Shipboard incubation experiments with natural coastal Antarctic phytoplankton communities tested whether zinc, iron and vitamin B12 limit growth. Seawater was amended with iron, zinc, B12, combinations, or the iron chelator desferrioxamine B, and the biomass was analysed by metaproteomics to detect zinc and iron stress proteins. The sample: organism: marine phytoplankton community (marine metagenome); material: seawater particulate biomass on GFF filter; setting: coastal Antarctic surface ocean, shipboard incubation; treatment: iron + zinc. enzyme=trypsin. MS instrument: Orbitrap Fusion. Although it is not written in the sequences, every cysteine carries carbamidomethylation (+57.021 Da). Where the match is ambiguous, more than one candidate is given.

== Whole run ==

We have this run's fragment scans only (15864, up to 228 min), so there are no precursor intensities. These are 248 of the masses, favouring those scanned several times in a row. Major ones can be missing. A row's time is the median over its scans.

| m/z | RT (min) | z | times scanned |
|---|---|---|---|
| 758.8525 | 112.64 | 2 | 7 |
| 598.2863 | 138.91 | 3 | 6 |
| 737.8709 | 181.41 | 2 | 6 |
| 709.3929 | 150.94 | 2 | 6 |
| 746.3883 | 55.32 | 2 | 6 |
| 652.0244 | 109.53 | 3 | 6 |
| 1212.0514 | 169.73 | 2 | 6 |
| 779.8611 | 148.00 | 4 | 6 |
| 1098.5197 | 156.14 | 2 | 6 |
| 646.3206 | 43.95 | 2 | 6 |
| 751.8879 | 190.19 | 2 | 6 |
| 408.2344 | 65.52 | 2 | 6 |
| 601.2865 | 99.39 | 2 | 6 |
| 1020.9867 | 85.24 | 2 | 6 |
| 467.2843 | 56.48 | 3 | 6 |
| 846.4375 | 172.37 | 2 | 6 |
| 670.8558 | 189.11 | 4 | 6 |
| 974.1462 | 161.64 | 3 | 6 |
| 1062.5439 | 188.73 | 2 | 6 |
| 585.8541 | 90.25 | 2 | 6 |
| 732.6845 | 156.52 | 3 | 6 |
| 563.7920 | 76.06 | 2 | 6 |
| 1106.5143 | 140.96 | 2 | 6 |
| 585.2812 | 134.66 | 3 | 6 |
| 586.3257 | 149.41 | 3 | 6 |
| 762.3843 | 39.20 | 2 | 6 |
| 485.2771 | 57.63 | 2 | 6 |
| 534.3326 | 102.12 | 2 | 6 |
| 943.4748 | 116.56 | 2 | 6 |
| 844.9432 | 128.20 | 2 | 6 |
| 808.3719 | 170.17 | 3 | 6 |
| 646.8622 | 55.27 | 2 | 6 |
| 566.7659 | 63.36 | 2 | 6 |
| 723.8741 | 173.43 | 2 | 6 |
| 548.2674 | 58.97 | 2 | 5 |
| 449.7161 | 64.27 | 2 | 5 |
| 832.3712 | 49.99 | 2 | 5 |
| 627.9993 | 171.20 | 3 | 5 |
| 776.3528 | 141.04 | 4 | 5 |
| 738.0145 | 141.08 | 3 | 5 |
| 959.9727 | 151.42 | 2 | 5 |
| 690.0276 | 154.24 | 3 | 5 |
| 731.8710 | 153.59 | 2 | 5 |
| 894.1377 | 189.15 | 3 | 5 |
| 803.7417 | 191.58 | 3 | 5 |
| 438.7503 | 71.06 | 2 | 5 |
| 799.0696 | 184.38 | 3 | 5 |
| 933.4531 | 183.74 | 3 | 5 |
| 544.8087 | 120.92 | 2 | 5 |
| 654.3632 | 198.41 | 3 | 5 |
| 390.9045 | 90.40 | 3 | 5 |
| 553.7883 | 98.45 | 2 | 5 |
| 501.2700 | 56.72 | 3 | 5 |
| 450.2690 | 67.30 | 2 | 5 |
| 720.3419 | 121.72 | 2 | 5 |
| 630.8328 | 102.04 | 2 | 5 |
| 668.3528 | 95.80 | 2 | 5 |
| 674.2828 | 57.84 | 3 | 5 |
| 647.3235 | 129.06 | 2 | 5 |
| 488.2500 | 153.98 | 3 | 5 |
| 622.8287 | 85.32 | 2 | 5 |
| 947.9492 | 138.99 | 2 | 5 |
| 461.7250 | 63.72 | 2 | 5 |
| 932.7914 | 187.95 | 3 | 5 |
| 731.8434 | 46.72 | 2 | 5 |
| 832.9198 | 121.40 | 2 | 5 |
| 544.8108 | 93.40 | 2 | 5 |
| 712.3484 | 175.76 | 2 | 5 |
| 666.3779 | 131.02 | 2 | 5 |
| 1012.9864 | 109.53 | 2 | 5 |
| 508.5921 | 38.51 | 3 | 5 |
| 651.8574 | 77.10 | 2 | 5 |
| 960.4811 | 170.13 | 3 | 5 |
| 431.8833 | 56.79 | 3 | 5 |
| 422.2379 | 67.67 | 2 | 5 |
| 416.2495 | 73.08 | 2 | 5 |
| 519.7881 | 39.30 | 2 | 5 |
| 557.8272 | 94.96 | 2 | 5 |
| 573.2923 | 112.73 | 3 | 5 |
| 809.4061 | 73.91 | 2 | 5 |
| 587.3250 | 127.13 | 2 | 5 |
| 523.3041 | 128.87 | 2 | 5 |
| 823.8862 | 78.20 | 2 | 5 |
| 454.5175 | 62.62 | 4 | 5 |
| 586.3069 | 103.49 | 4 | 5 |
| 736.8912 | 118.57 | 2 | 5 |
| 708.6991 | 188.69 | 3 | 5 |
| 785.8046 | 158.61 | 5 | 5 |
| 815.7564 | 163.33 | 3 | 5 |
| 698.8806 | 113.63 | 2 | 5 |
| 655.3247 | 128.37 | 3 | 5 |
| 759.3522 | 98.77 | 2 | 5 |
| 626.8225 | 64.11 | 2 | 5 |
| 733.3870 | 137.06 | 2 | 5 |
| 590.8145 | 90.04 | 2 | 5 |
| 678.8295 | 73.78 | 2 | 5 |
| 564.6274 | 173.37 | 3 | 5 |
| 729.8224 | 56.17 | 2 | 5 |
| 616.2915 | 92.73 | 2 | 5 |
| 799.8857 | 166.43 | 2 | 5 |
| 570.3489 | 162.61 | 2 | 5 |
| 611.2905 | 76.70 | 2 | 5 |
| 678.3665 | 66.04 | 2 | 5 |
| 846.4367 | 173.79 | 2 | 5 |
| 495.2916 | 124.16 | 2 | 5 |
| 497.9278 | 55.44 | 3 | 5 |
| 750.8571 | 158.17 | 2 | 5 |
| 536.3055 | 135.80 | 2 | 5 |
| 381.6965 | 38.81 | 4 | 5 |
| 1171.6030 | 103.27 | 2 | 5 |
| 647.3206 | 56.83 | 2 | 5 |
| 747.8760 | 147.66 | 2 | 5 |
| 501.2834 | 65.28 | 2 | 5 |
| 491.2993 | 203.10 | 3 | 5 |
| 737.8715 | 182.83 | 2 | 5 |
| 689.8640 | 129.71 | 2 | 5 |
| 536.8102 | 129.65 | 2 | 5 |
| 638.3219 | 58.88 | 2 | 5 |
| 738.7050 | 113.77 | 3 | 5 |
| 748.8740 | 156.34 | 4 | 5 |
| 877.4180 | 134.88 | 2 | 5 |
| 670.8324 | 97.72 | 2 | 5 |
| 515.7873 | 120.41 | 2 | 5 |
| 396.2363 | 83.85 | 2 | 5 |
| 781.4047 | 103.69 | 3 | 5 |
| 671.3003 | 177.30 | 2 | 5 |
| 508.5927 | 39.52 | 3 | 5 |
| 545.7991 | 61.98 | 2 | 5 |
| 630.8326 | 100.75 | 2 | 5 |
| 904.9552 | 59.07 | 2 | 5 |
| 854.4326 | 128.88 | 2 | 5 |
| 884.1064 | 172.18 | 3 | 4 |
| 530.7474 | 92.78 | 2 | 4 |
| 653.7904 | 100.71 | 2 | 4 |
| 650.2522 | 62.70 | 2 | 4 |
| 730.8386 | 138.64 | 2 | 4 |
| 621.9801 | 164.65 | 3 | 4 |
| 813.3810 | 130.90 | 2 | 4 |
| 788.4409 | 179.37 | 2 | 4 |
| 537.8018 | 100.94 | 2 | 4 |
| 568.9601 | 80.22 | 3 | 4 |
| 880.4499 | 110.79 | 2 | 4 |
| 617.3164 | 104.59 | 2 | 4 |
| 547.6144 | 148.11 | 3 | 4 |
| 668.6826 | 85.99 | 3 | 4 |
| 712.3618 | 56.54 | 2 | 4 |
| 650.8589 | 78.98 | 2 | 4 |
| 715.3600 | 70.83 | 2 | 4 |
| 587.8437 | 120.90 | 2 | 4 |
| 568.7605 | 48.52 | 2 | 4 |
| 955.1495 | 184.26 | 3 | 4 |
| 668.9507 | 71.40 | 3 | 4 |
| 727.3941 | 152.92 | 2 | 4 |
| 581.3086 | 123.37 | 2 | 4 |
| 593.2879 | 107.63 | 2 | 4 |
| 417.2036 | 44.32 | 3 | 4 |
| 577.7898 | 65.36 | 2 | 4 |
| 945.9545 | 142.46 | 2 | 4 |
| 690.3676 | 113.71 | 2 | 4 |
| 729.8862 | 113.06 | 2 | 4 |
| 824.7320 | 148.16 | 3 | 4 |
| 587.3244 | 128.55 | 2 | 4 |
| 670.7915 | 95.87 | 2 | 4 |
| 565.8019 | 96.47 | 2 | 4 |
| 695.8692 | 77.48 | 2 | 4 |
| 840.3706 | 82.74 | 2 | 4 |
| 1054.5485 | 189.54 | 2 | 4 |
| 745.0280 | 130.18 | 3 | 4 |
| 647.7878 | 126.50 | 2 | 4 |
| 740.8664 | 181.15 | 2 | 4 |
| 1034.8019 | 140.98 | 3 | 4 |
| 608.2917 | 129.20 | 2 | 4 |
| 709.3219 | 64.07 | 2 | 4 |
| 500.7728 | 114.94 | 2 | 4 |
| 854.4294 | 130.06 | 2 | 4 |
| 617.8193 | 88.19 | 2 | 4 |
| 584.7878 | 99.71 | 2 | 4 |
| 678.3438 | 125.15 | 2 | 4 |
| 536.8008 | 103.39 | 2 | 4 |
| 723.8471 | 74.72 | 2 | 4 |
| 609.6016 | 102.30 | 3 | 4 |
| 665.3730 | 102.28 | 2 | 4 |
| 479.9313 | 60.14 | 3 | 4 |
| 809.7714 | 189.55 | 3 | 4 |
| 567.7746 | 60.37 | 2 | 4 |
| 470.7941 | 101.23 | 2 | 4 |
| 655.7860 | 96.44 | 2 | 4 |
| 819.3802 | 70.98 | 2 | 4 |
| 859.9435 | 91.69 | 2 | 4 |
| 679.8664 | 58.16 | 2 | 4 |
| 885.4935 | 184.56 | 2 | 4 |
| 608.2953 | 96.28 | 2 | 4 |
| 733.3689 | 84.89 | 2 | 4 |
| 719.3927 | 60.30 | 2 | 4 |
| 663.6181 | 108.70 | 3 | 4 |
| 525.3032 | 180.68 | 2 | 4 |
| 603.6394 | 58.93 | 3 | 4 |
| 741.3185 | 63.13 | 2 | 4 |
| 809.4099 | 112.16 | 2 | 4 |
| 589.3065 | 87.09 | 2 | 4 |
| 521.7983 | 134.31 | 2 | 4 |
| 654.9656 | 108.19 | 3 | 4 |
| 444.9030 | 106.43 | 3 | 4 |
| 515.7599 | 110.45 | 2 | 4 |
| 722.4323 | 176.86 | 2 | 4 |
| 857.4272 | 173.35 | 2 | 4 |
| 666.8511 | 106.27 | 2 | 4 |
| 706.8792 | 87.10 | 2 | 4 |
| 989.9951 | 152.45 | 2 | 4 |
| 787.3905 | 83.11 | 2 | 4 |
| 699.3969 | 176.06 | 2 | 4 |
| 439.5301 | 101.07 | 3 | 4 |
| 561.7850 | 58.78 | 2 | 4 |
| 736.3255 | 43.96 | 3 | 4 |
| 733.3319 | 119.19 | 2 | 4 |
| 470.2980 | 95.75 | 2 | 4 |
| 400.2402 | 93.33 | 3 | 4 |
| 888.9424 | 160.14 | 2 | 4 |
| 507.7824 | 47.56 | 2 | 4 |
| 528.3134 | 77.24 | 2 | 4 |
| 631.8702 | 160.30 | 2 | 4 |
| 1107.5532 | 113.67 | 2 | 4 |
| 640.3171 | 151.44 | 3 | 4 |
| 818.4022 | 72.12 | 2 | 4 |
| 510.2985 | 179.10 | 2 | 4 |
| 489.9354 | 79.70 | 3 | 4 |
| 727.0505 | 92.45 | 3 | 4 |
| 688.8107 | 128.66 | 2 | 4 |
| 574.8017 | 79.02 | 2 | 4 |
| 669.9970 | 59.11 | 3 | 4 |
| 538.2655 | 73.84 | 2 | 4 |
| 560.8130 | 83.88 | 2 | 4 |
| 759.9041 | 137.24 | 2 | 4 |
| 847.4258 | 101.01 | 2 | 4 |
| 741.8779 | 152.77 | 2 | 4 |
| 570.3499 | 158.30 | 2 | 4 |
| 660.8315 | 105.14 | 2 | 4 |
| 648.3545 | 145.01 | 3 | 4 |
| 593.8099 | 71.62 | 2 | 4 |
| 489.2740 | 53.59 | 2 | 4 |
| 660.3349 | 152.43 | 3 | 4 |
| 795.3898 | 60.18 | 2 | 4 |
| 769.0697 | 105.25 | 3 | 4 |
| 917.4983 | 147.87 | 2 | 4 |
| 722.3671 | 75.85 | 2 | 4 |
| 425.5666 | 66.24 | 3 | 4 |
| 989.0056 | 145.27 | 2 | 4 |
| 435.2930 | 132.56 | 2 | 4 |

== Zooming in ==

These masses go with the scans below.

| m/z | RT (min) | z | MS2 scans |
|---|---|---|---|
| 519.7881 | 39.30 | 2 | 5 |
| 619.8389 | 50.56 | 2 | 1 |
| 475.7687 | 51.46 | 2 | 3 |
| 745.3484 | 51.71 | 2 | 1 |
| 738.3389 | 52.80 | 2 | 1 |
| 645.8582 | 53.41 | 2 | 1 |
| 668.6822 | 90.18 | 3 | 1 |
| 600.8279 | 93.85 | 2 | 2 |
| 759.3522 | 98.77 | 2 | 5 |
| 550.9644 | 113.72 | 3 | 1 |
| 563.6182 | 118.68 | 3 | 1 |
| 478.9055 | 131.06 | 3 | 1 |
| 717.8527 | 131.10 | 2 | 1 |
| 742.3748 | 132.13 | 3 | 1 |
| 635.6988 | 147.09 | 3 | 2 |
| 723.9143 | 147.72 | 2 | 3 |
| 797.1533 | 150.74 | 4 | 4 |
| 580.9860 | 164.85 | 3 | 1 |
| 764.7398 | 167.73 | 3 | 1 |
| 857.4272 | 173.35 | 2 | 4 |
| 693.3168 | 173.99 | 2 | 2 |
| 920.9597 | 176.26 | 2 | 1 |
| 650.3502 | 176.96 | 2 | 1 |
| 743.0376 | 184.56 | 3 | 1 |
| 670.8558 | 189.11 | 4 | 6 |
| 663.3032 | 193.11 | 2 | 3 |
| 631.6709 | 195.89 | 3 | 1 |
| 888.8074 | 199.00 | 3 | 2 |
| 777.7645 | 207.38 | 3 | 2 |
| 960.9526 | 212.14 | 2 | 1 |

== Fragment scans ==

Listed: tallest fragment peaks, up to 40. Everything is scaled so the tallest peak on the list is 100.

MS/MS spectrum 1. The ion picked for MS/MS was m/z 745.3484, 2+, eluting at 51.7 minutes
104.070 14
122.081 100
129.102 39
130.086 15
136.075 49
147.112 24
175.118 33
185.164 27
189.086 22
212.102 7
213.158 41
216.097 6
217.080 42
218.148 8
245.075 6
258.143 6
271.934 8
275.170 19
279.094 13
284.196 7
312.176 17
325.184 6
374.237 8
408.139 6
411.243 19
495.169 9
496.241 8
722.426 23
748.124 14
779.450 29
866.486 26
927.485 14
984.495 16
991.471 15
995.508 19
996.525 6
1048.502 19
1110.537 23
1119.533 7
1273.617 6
Candidate sequences: unknown

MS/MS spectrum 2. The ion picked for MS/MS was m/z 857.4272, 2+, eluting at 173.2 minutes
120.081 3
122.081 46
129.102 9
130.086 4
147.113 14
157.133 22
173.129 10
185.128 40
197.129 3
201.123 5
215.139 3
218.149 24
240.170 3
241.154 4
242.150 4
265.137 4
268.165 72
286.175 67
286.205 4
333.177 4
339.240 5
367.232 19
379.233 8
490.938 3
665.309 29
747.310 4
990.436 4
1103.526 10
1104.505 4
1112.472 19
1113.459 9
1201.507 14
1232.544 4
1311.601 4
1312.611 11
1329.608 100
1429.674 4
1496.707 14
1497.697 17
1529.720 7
Candidate sequences: unidentified

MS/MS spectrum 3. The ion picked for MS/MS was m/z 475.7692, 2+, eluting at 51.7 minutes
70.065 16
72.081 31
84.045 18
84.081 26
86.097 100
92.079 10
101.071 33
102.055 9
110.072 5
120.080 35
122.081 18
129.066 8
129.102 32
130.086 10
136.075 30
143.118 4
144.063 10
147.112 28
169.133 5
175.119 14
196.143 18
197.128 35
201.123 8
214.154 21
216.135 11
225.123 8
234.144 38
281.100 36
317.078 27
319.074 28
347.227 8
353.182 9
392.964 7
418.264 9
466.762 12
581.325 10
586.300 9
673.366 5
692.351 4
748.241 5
Candidate sequences: {"QIQYAISK": 0.99}
Peaks accounted for: L/I immonium (86.097); y2 (234.144); a1 (101.071); y1-H2O (129.102); Y immonium (136.075); y1 (147.112); K-NH3 immonium (84.081); a2 (214.154); Q-NH3 immonium (84.045); precursor-H2O++ (466.762); y2-H2O (216.135); y5 (581.325); y1-NH3 (130.086); b5-H2O (586.300); b3-NH3 (353.182); y4 (418.264); y3 (347.227); y4-NH3++ (201.123); b2-NH3 (225.123)

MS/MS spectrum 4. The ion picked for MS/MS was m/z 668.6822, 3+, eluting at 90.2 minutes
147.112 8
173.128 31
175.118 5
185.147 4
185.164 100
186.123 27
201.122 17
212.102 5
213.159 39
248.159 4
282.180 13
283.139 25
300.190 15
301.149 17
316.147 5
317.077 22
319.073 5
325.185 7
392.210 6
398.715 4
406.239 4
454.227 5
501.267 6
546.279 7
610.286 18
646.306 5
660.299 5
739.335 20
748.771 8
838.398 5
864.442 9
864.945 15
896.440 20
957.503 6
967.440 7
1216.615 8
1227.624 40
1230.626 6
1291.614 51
Candidate sequences: {"LVSIDGKPNIEVEAM(ox)GSTK": 0.99}
Peaks accounted for: a2 (185.164); y12 (1291.614); y12-CH4SO (1227.624); b2 (213.159); internal-SI-CO (173.128); internal-GK (186.123); y7 (739.335); y17++ (896.440); y6 (610.286); internal-SI (201.122); internal-DGK (301.149); b3 (300.190); y17-CH4SO++ isotope (864.945); b3-H2O (282.180); y17-CH4SO++ (864.442); y1 (147.112); internal-PNI (325.185); y9 (967.440); y4 (392.210); y8 (838.398); y12++ (646.306); internal-PNIE (454.227); internal-SID (316.147); internal-PN (212.102); y2 (248.159)

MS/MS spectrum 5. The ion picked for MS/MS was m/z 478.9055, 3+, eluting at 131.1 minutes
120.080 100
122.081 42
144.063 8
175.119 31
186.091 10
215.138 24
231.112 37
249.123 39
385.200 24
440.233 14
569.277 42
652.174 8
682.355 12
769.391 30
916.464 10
Candidate sequences: {"EFLEFSLEQHR": 0.99}
Peaks accounted for: F immonium (120.080); y4 (569.277); a2 (249.123); y1 (175.119); y6 (769.391); y6++ (385.200); y3 (440.233); y5 (682.355); y7 (916.464)

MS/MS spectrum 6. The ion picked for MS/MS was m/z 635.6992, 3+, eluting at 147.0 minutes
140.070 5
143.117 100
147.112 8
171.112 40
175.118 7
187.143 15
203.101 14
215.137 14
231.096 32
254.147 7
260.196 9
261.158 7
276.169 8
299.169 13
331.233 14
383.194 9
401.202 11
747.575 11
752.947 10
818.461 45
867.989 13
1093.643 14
Candidate sequences: {"AVTELGLQFKPYQVALK": 0.90}
Peaks accounted for: a2 (143.117); y7 (818.461); b2 (171.112); internal-TE (231.096); y9 (1093.643); y3 (331.233); internal-TE-CO (203.101); internal-GLQ (299.169); y15++ (867.989); b4 (401.202); y13++ (752.947); b4-H2O (383.194); y2 (260.196); internal-FK (276.169); y1 (147.112); b3-H2O (254.147)

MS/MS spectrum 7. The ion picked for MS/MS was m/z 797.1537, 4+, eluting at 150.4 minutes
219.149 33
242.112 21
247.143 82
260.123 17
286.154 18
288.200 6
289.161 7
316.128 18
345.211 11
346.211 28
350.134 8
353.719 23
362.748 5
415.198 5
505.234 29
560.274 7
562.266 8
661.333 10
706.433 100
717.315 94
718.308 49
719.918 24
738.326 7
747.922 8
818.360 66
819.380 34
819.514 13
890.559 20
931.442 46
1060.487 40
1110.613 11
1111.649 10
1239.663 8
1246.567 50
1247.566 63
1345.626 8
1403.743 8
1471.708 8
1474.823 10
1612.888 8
Candidate sequences: unassigned

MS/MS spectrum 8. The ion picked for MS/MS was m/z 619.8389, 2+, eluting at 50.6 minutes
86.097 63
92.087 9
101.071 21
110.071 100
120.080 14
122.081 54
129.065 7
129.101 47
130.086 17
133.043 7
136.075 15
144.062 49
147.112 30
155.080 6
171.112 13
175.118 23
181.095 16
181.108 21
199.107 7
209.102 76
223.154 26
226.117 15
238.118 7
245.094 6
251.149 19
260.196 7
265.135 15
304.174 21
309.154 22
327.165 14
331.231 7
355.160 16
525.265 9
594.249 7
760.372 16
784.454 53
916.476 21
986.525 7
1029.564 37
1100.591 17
Candidate sequences: unidentified

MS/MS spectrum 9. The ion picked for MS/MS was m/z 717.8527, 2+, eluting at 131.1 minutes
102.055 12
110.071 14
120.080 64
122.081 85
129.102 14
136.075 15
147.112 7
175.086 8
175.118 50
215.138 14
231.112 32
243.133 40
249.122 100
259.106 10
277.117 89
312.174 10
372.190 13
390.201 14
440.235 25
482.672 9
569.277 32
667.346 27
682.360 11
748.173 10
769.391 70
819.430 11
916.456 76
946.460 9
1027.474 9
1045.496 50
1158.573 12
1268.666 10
Same neutral mass as scan 5, at another charge and at about the same time. The peaks in common include that scan's y1, y3, y4, y5, y6 and y7.
Candidate sequences: {"EFLEFSLEQHR": 0.99}
Peaks accounted for: a2 (249.122); b2 (277.117); y7 (916.456); y6 (769.391); F immonium (120.080); y8 (1045.496); y1 (175.118); internal-LE (243.133); y4 (569.277); y3 (440.235); b3 (390.201); internal-LE-CO (215.138); H immonium (110.071); b3-H2O (372.190); y9 (1158.573); a1 (102.055); y5 (682.360); y2 (312.174); b2-H2O (259.106)

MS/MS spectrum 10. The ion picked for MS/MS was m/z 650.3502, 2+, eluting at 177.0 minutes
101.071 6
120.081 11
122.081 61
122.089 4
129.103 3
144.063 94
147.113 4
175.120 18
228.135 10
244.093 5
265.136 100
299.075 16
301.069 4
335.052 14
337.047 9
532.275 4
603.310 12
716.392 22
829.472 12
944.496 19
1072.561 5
Candidate sequences: {"AGVQDILAELDR": 0.99}
Peaks accounted for: y6 (716.392); y8 (944.496); y1 (175.120); y5 (603.310); y7 (829.472); b3 (228.135); a2 (101.071); y9 (1072.561); y4 (532.275)

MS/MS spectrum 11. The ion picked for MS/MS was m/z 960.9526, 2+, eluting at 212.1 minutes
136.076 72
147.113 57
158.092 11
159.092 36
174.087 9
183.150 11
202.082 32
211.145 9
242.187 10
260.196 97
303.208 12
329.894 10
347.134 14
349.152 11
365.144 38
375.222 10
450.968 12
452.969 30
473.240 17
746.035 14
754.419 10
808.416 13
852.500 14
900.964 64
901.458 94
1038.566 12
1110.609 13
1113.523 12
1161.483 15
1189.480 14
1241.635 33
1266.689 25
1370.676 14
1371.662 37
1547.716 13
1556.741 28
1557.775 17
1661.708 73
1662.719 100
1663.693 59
Candidate sequences: {"NSYWEMWGLPLFDIK with a sodium ion in place of a proton (+21.982 Da) (unlocalised)": 0.90}
Peaks accounted for: b13 isotope (1662.719); y2 (260.196); b13 (1661.708); Y immonium (136.076); y1 (147.113); b3 (365.144); W immonium (159.092); y10 (1241.635); b2 (202.082); y12 (1556.741); b3-H2O (347.134); y11 (1370.676); internal-LP-CO (183.150); y6 (754.419); y2-H2O (242.187); internal-LP (211.145); a2 (174.087)

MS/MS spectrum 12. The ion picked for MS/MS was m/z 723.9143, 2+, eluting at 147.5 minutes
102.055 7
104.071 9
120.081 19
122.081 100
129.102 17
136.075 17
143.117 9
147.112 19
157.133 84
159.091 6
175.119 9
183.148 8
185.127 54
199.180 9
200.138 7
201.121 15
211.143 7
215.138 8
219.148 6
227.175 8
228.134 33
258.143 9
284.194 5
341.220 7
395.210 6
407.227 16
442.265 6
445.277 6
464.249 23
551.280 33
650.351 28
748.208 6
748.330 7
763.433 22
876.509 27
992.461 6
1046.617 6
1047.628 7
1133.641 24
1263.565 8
Candidate sequences: {"ALESGLLLVSGPYK": 0.75}
Peaks accounted for: a2 (157.133); b2 (185.127); y5 (551.280); y6 (650.351); y8 (876.509); y11 (1133.641); y4 (464.249); y7 (763.433); y1 (147.112); Y immonium (136.075); y1-H2O (129.102); y3 (407.227); internal-LL-CO (199.180); internal-SGL (258.143); internal-LL (227.175); y10 isotope (1047.628); E immonium (102.055); y10 (1046.617); internal-GLL (284.194)

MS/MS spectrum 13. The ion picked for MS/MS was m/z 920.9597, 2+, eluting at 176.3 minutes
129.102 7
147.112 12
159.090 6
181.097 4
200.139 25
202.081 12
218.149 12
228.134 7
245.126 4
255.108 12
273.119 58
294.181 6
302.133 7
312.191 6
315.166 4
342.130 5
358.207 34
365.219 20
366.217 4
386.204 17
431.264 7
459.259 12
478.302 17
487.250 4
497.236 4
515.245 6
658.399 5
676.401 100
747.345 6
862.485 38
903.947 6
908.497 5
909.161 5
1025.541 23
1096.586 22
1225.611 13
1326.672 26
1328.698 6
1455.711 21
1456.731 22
Candidate sequences: {"ASNIETEAYWPTLFAK": 0.99}
Peaks accounted for: y6 (676.401); b3 (273.119); y7 (862.485); a4 (358.207); y11 (1326.672); y2-H2O (200.139); y8 (1025.541); y9 (1096.586); y12 (1455.711); y3 (365.219); b4 (386.204); y4 (478.302); y10 (1225.611); y2 (218.149); b3-H2O (255.108); internal-SN (202.081); internal-PTLF (459.259); y1 (147.112); y1-H2O (129.102); internal-NI (228.134); internal-TEA (302.133); internal-PTL (312.191); W immonium (159.090); internal-PTL-H2O (294.181); b5 (515.245); y6-H2O (658.399); a3 (245.126); b5-H2O (497.236); internal-SNI (315.166); a5 (487.250)

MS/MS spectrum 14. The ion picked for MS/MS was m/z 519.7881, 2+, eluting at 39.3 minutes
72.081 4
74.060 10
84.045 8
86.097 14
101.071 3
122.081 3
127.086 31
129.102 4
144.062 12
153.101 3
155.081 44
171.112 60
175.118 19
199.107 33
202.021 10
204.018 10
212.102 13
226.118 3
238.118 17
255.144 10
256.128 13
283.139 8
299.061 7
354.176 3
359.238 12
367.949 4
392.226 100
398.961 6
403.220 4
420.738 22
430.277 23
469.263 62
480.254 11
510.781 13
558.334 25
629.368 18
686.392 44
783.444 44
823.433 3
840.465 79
Candidate sequences: {"TPGPGAQAALR": 0.99}
Peaks accounted for: y8++ (392.226); y9 (840.465); y10++ (469.263); a2 (171.112); y7 (686.392); y8 (783.444); internal-PG (155.081); b2 (199.107); internal-PG-CO (127.086); y5 (558.334); y4 (430.277); y9++ (420.738); y1 (175.118); y6 (629.368); b3-H2O (238.118); L/I immonium (86.097); b3 (256.128); precursor-H2O++ (510.781); internal-GPG (212.102); y3 (359.238); a1 (74.060); internal-GPGA (283.139); Q-NH3 immonium (84.045); y9-NH3 (823.433); Q immonium (101.071); internal-PGA (226.118); internal-PGAQ (354.176)

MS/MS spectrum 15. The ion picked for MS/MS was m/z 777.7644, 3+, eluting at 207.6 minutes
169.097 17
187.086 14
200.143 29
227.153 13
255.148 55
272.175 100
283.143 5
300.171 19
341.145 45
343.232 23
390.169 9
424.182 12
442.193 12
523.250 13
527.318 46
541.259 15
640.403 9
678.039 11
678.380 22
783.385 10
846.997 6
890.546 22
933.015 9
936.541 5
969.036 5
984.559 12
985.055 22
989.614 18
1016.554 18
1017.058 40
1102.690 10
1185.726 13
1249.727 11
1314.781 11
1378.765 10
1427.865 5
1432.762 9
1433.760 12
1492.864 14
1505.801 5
Candidate sequences: {"PAGDTVLEM(ox)IVLHLPSPAKAQK": 0.75}
Peaks accounted for: b4 (341.145); b2 (169.097); b6 (541.259); b6-H2O (523.250); b5 (442.193); b5-H2O (424.182); b8 (783.385); b14 (1505.801); y17-H2O++ (936.541)

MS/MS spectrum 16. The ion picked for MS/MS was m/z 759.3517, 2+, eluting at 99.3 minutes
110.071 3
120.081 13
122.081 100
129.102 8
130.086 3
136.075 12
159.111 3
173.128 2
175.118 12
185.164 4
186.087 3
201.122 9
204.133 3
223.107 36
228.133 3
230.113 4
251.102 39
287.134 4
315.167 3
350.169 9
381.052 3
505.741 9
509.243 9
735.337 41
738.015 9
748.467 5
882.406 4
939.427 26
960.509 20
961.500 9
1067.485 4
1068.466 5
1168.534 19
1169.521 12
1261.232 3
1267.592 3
Candidate sequences: no peptide assigned

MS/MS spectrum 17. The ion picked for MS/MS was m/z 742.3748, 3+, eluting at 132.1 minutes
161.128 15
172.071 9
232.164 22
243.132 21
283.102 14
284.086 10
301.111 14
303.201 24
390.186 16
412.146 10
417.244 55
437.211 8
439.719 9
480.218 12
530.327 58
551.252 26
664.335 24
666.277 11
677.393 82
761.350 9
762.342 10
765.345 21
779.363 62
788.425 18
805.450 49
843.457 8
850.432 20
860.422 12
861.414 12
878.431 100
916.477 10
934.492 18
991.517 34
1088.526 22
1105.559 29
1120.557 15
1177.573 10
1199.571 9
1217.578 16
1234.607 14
Candidate sequences: unassigned

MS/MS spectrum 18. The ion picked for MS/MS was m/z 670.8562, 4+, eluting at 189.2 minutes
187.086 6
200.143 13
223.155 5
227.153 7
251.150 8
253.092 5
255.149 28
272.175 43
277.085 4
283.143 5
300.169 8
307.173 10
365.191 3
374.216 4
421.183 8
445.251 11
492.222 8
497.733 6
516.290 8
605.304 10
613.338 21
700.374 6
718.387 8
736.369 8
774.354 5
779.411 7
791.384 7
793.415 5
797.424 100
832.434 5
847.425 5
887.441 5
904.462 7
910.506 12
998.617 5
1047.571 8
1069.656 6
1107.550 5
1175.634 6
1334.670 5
Candidate sequences: {"WLPAHDALLEM(ox)LVQHLPSPAAAQR": 0.99}
Peaks accounted for: y8 (797.424); a2 (272.175); y6 (613.338); y9 (910.506); y4 (445.251); y6++ (307.173); internal-PAHDAL (605.304); internal-HL (251.150); y10 (1047.571); internal-PAHD (421.183); b2 (300.169); internal-PAHDA (492.222); y5 (516.290); b8 (904.462); y8-H2O (779.411); b7 (791.384); y11 (1175.634); y7 (700.374); y15++ (832.434); internal-HD (253.092); b22+++ (793.415); internal-HL-CO (223.155); internal-EM(ox) (277.085); y3 (374.216); internal-VQH (365.191)

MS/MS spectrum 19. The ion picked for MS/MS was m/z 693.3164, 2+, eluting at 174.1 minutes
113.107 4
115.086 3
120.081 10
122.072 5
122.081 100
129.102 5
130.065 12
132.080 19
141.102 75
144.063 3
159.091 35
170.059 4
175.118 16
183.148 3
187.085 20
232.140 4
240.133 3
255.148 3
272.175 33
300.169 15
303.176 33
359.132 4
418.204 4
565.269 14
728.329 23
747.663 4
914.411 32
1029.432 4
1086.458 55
Candidate sequences: {"LWGDWYFDAGR": 0.98}
Peaks accounted for: y9 (1086.458); W immonium (159.091); a2 (272.175); y3 (303.176); y7 (914.411); y6 (728.329); y1 (175.118); b2 (300.169); y5 (565.269); F immonium (120.081); y8 (1029.432); y4 (418.204); internal-WGD (359.132); y2 (232.140)

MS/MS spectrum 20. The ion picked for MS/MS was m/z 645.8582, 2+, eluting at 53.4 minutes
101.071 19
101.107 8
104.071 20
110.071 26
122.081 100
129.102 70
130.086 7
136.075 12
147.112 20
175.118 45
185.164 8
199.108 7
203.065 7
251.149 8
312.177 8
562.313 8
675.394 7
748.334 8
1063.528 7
Candidate sequences: {"KVDCILHLHR": 0.99}
Peaks accounted for: y1 (175.118); H immonium (110.071); y2 (312.177); a1 (101.107); y4 (562.313); y5 (675.394); y8 (1063.528)

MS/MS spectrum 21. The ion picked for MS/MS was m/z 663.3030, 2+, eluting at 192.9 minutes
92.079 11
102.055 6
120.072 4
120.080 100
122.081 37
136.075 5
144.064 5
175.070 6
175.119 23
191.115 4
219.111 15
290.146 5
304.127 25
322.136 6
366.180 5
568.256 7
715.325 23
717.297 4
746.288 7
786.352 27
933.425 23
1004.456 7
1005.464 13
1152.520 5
Candidate sequences: {"SSFAFAFFMDR": 0.99}
Peaks accounted for: F immonium (120.080); y6 (786.352); b3-H2O (304.127); y7 (933.425); y1 (175.119); y5 (715.325); internal-FA (219.111); y8 (1004.456); y4 (568.256); b3 (322.136); b2 (175.070); y2 (290.146); internal-FAF (366.180); internal-FA-CO (191.115)

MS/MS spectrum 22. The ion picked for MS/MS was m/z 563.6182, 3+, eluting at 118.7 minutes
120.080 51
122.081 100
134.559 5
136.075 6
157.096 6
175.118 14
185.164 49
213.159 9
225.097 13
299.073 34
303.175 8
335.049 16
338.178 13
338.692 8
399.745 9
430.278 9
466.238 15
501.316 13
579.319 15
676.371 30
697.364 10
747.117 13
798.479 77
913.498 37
Candidate sequences: {"SHLIDEGFNPIYGAR": 0.99}
Peaks accounted for: F immonium (120.080); y6 (676.371); y5 (579.319); y4 (466.238); y1 (175.118); b3 (338.178); b2 (225.097); y6++ (338.692); y3 (303.175); Y immonium (136.075)

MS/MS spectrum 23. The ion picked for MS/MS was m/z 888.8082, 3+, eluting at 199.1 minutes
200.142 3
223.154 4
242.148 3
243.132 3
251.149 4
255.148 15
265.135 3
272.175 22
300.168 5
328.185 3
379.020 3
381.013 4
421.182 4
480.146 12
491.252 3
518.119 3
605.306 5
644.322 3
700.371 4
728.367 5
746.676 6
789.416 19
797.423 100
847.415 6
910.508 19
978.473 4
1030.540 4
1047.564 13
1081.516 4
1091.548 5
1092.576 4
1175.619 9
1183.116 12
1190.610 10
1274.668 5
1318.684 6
Relative to scan 18, this peptide measures about 15.99 Da lighter. Recurring here: scan 18's b2, y7, y8, y9, y10 and y11.
Candidate sequences: {"WLPAHDALLEMLVQHLPSPAAAQR": 0.90}
Peaks accounted for: y8 (797.423); a2 (272.175); y9 (910.508); y10 (1047.564); y22++ (1183.116); y11 (1175.619); b2 (300.168); internal-PAHD (421.182); y19++ (1030.540); y7 (700.371); internal-HL-CO (223.154); internal-HL (251.149); internal-LE (243.132)

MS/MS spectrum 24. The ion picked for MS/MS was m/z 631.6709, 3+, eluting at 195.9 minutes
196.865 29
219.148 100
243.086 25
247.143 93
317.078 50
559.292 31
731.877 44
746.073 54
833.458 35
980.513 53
Candidate sequences: {"VFALPTFHFYVPEIGR": 0.90}
Peaks accounted for: a2 (219.148); b2 (247.143); y8 (980.513); y12++ (731.877); y7 (833.458); y9++ (559.292)

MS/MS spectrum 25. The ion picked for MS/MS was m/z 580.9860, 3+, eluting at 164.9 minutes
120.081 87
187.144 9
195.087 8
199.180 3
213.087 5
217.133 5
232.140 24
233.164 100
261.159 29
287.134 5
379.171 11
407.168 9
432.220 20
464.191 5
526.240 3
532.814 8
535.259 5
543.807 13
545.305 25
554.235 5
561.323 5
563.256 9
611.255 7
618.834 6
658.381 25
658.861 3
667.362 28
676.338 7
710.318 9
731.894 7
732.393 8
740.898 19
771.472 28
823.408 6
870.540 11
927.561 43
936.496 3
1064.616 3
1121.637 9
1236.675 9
Candidate sequences: no reliable match

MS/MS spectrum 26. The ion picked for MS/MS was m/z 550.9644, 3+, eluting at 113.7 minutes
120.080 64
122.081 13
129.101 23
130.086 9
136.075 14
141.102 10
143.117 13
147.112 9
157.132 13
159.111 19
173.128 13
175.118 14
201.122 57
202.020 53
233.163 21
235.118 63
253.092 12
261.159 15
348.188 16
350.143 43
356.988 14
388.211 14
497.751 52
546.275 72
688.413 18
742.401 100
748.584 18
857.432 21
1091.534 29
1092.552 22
Candidate sequences: {"SLFIVEECLSKTPK": 0.85}
Peaks accounted for: y9++ (546.275); F immonium (120.080); b2 (201.122); b9 (1091.534); y1-H2O (129.101); b3 (348.188); a2 (173.128); y1 (147.112); y1-NH3 (130.086)

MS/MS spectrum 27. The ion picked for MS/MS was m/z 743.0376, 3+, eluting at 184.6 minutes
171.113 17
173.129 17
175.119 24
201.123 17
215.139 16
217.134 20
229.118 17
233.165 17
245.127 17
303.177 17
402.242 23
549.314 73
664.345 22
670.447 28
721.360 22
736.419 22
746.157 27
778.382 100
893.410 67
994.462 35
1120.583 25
Candidate sequences: {"LGDSFKPFLDLTDGGDFVGAR": 0.99}
Peaks accounted for: y8 (778.382); y5 (549.314); y9 (893.410); y10 (994.462); y1 (175.119); y4 (402.242); y7 (721.360); y6 (664.345); internal-PF-CO (217.134); y3 (303.177); internal-PF (245.127); b2 (171.113); internal-LD-CO (201.123); internal-LD (229.118); internal-LT (215.139)

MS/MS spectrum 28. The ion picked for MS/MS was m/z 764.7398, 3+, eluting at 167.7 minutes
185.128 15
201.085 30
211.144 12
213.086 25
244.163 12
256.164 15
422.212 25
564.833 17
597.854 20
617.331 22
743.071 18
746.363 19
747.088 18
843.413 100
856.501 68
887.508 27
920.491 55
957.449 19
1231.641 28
Candidate sequences: {"YPFRPLLIATYNPEEAELR": 0.90}
Peaks accounted for: y7 (843.413); b7 (887.508); y7++ (422.212); y6 (746.363); y8 (957.449)

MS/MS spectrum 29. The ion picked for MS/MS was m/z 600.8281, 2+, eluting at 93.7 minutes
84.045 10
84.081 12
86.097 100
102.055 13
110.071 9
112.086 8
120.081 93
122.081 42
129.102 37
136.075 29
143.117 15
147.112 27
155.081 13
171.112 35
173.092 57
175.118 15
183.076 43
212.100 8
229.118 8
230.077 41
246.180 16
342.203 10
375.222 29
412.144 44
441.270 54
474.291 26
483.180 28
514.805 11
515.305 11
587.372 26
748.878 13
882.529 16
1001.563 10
Candidate sequences: unidentified

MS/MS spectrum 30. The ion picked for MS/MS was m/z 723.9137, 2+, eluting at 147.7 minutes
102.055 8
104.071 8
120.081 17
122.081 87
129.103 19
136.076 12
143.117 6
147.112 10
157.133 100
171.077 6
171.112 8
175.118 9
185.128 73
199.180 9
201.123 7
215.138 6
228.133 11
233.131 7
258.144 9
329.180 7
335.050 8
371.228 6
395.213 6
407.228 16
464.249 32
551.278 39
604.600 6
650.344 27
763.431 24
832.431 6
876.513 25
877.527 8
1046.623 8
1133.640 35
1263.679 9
Candidate sequences: {"ALESGLLLVSGPYK": 0.75}
Peaks accounted for: a2 (157.133); b2 (185.128); y5 (551.278); y11 (1133.640); y4 (464.249); y6 (650.344); y8 (876.513); y7 (763.431); y1-H2O (129.103); y3 (407.228); Y immonium (136.076); y1 (147.112); internal-SGL (258.144); E immonium (102.055); y10 (1046.623); internal-GL (171.112); internal-GL-CO (143.117); internal-SGLL (371.228)

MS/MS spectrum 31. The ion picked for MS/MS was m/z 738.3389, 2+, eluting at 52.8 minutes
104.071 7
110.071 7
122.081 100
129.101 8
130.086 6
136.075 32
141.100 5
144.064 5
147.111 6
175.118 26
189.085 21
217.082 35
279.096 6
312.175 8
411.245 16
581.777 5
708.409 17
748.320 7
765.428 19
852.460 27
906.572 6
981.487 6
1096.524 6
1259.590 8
Candidate sequences: {"SEYDESGPSIVHR": 0.99}
Peaks accounted for: b2 (217.082); Y immonium (136.075); y8 (852.460); y1 (175.118); a2 (189.085); y7 (765.428); y6 (708.409); y3 (411.245); y11 (1259.590); y2 (312.175); H immonium (110.071); internal-YD (279.096); y10 (1096.524)

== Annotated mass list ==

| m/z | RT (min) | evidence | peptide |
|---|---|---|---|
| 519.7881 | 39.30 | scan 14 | TPGPGAQAALR |
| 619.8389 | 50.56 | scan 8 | not assigned |
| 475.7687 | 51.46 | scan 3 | QIQYAISK |
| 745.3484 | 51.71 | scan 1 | not assigned |
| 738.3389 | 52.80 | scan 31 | SEYDESGPSIVHR |
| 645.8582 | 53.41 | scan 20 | KVDCILHLHR |
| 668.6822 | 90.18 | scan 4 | LVSIDGKPNIEVEAM(ox)GSTK |
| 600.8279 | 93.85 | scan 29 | not assigned |
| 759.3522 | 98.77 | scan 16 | not assigned |
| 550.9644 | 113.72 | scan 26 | SLFIVEECLSKTPK |
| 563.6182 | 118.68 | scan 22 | SHLIDEGFNPIYGAR |
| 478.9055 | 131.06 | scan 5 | EFLEFSLEQHR |
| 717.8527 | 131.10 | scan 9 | EFLEFSLEQHR |
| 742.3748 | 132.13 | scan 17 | not assigned |
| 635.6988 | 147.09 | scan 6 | AVTELGLQFKPYQVALK |
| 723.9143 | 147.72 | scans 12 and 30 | ALESGLLLVSGPYK (uncertain) |
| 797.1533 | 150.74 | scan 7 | not assigned |
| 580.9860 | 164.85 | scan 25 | not assigned |
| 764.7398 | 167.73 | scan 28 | YPFRPLLIATYNPEEAELR |
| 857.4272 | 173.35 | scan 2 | not assigned |
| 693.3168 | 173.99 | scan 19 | LWGDWYFDAGR |
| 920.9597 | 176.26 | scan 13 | ASNIETEAYWPTLFAK |
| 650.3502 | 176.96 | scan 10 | AGVQDILAELDR |
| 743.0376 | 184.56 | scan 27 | LGDSFKPFLDLTDGGDFVGAR |
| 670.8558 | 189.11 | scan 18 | WLPAHDALLEM(ox)LVQHLPSPAAAQR |
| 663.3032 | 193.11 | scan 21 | SSFAFAFFMDR |
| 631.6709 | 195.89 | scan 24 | VFALPTFHFYVPEIGR |
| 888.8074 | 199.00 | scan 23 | WLPAHDALLEMLVQHLPSPAAAQR |
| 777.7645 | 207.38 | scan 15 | PAGDTVLEM(ox)IVLHLPSPAKAQK (uncertain) |
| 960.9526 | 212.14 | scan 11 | NSYWEMWGLPLFDIK with a sodium ion in place of a proton (+21.982 Da) (unlocalised) |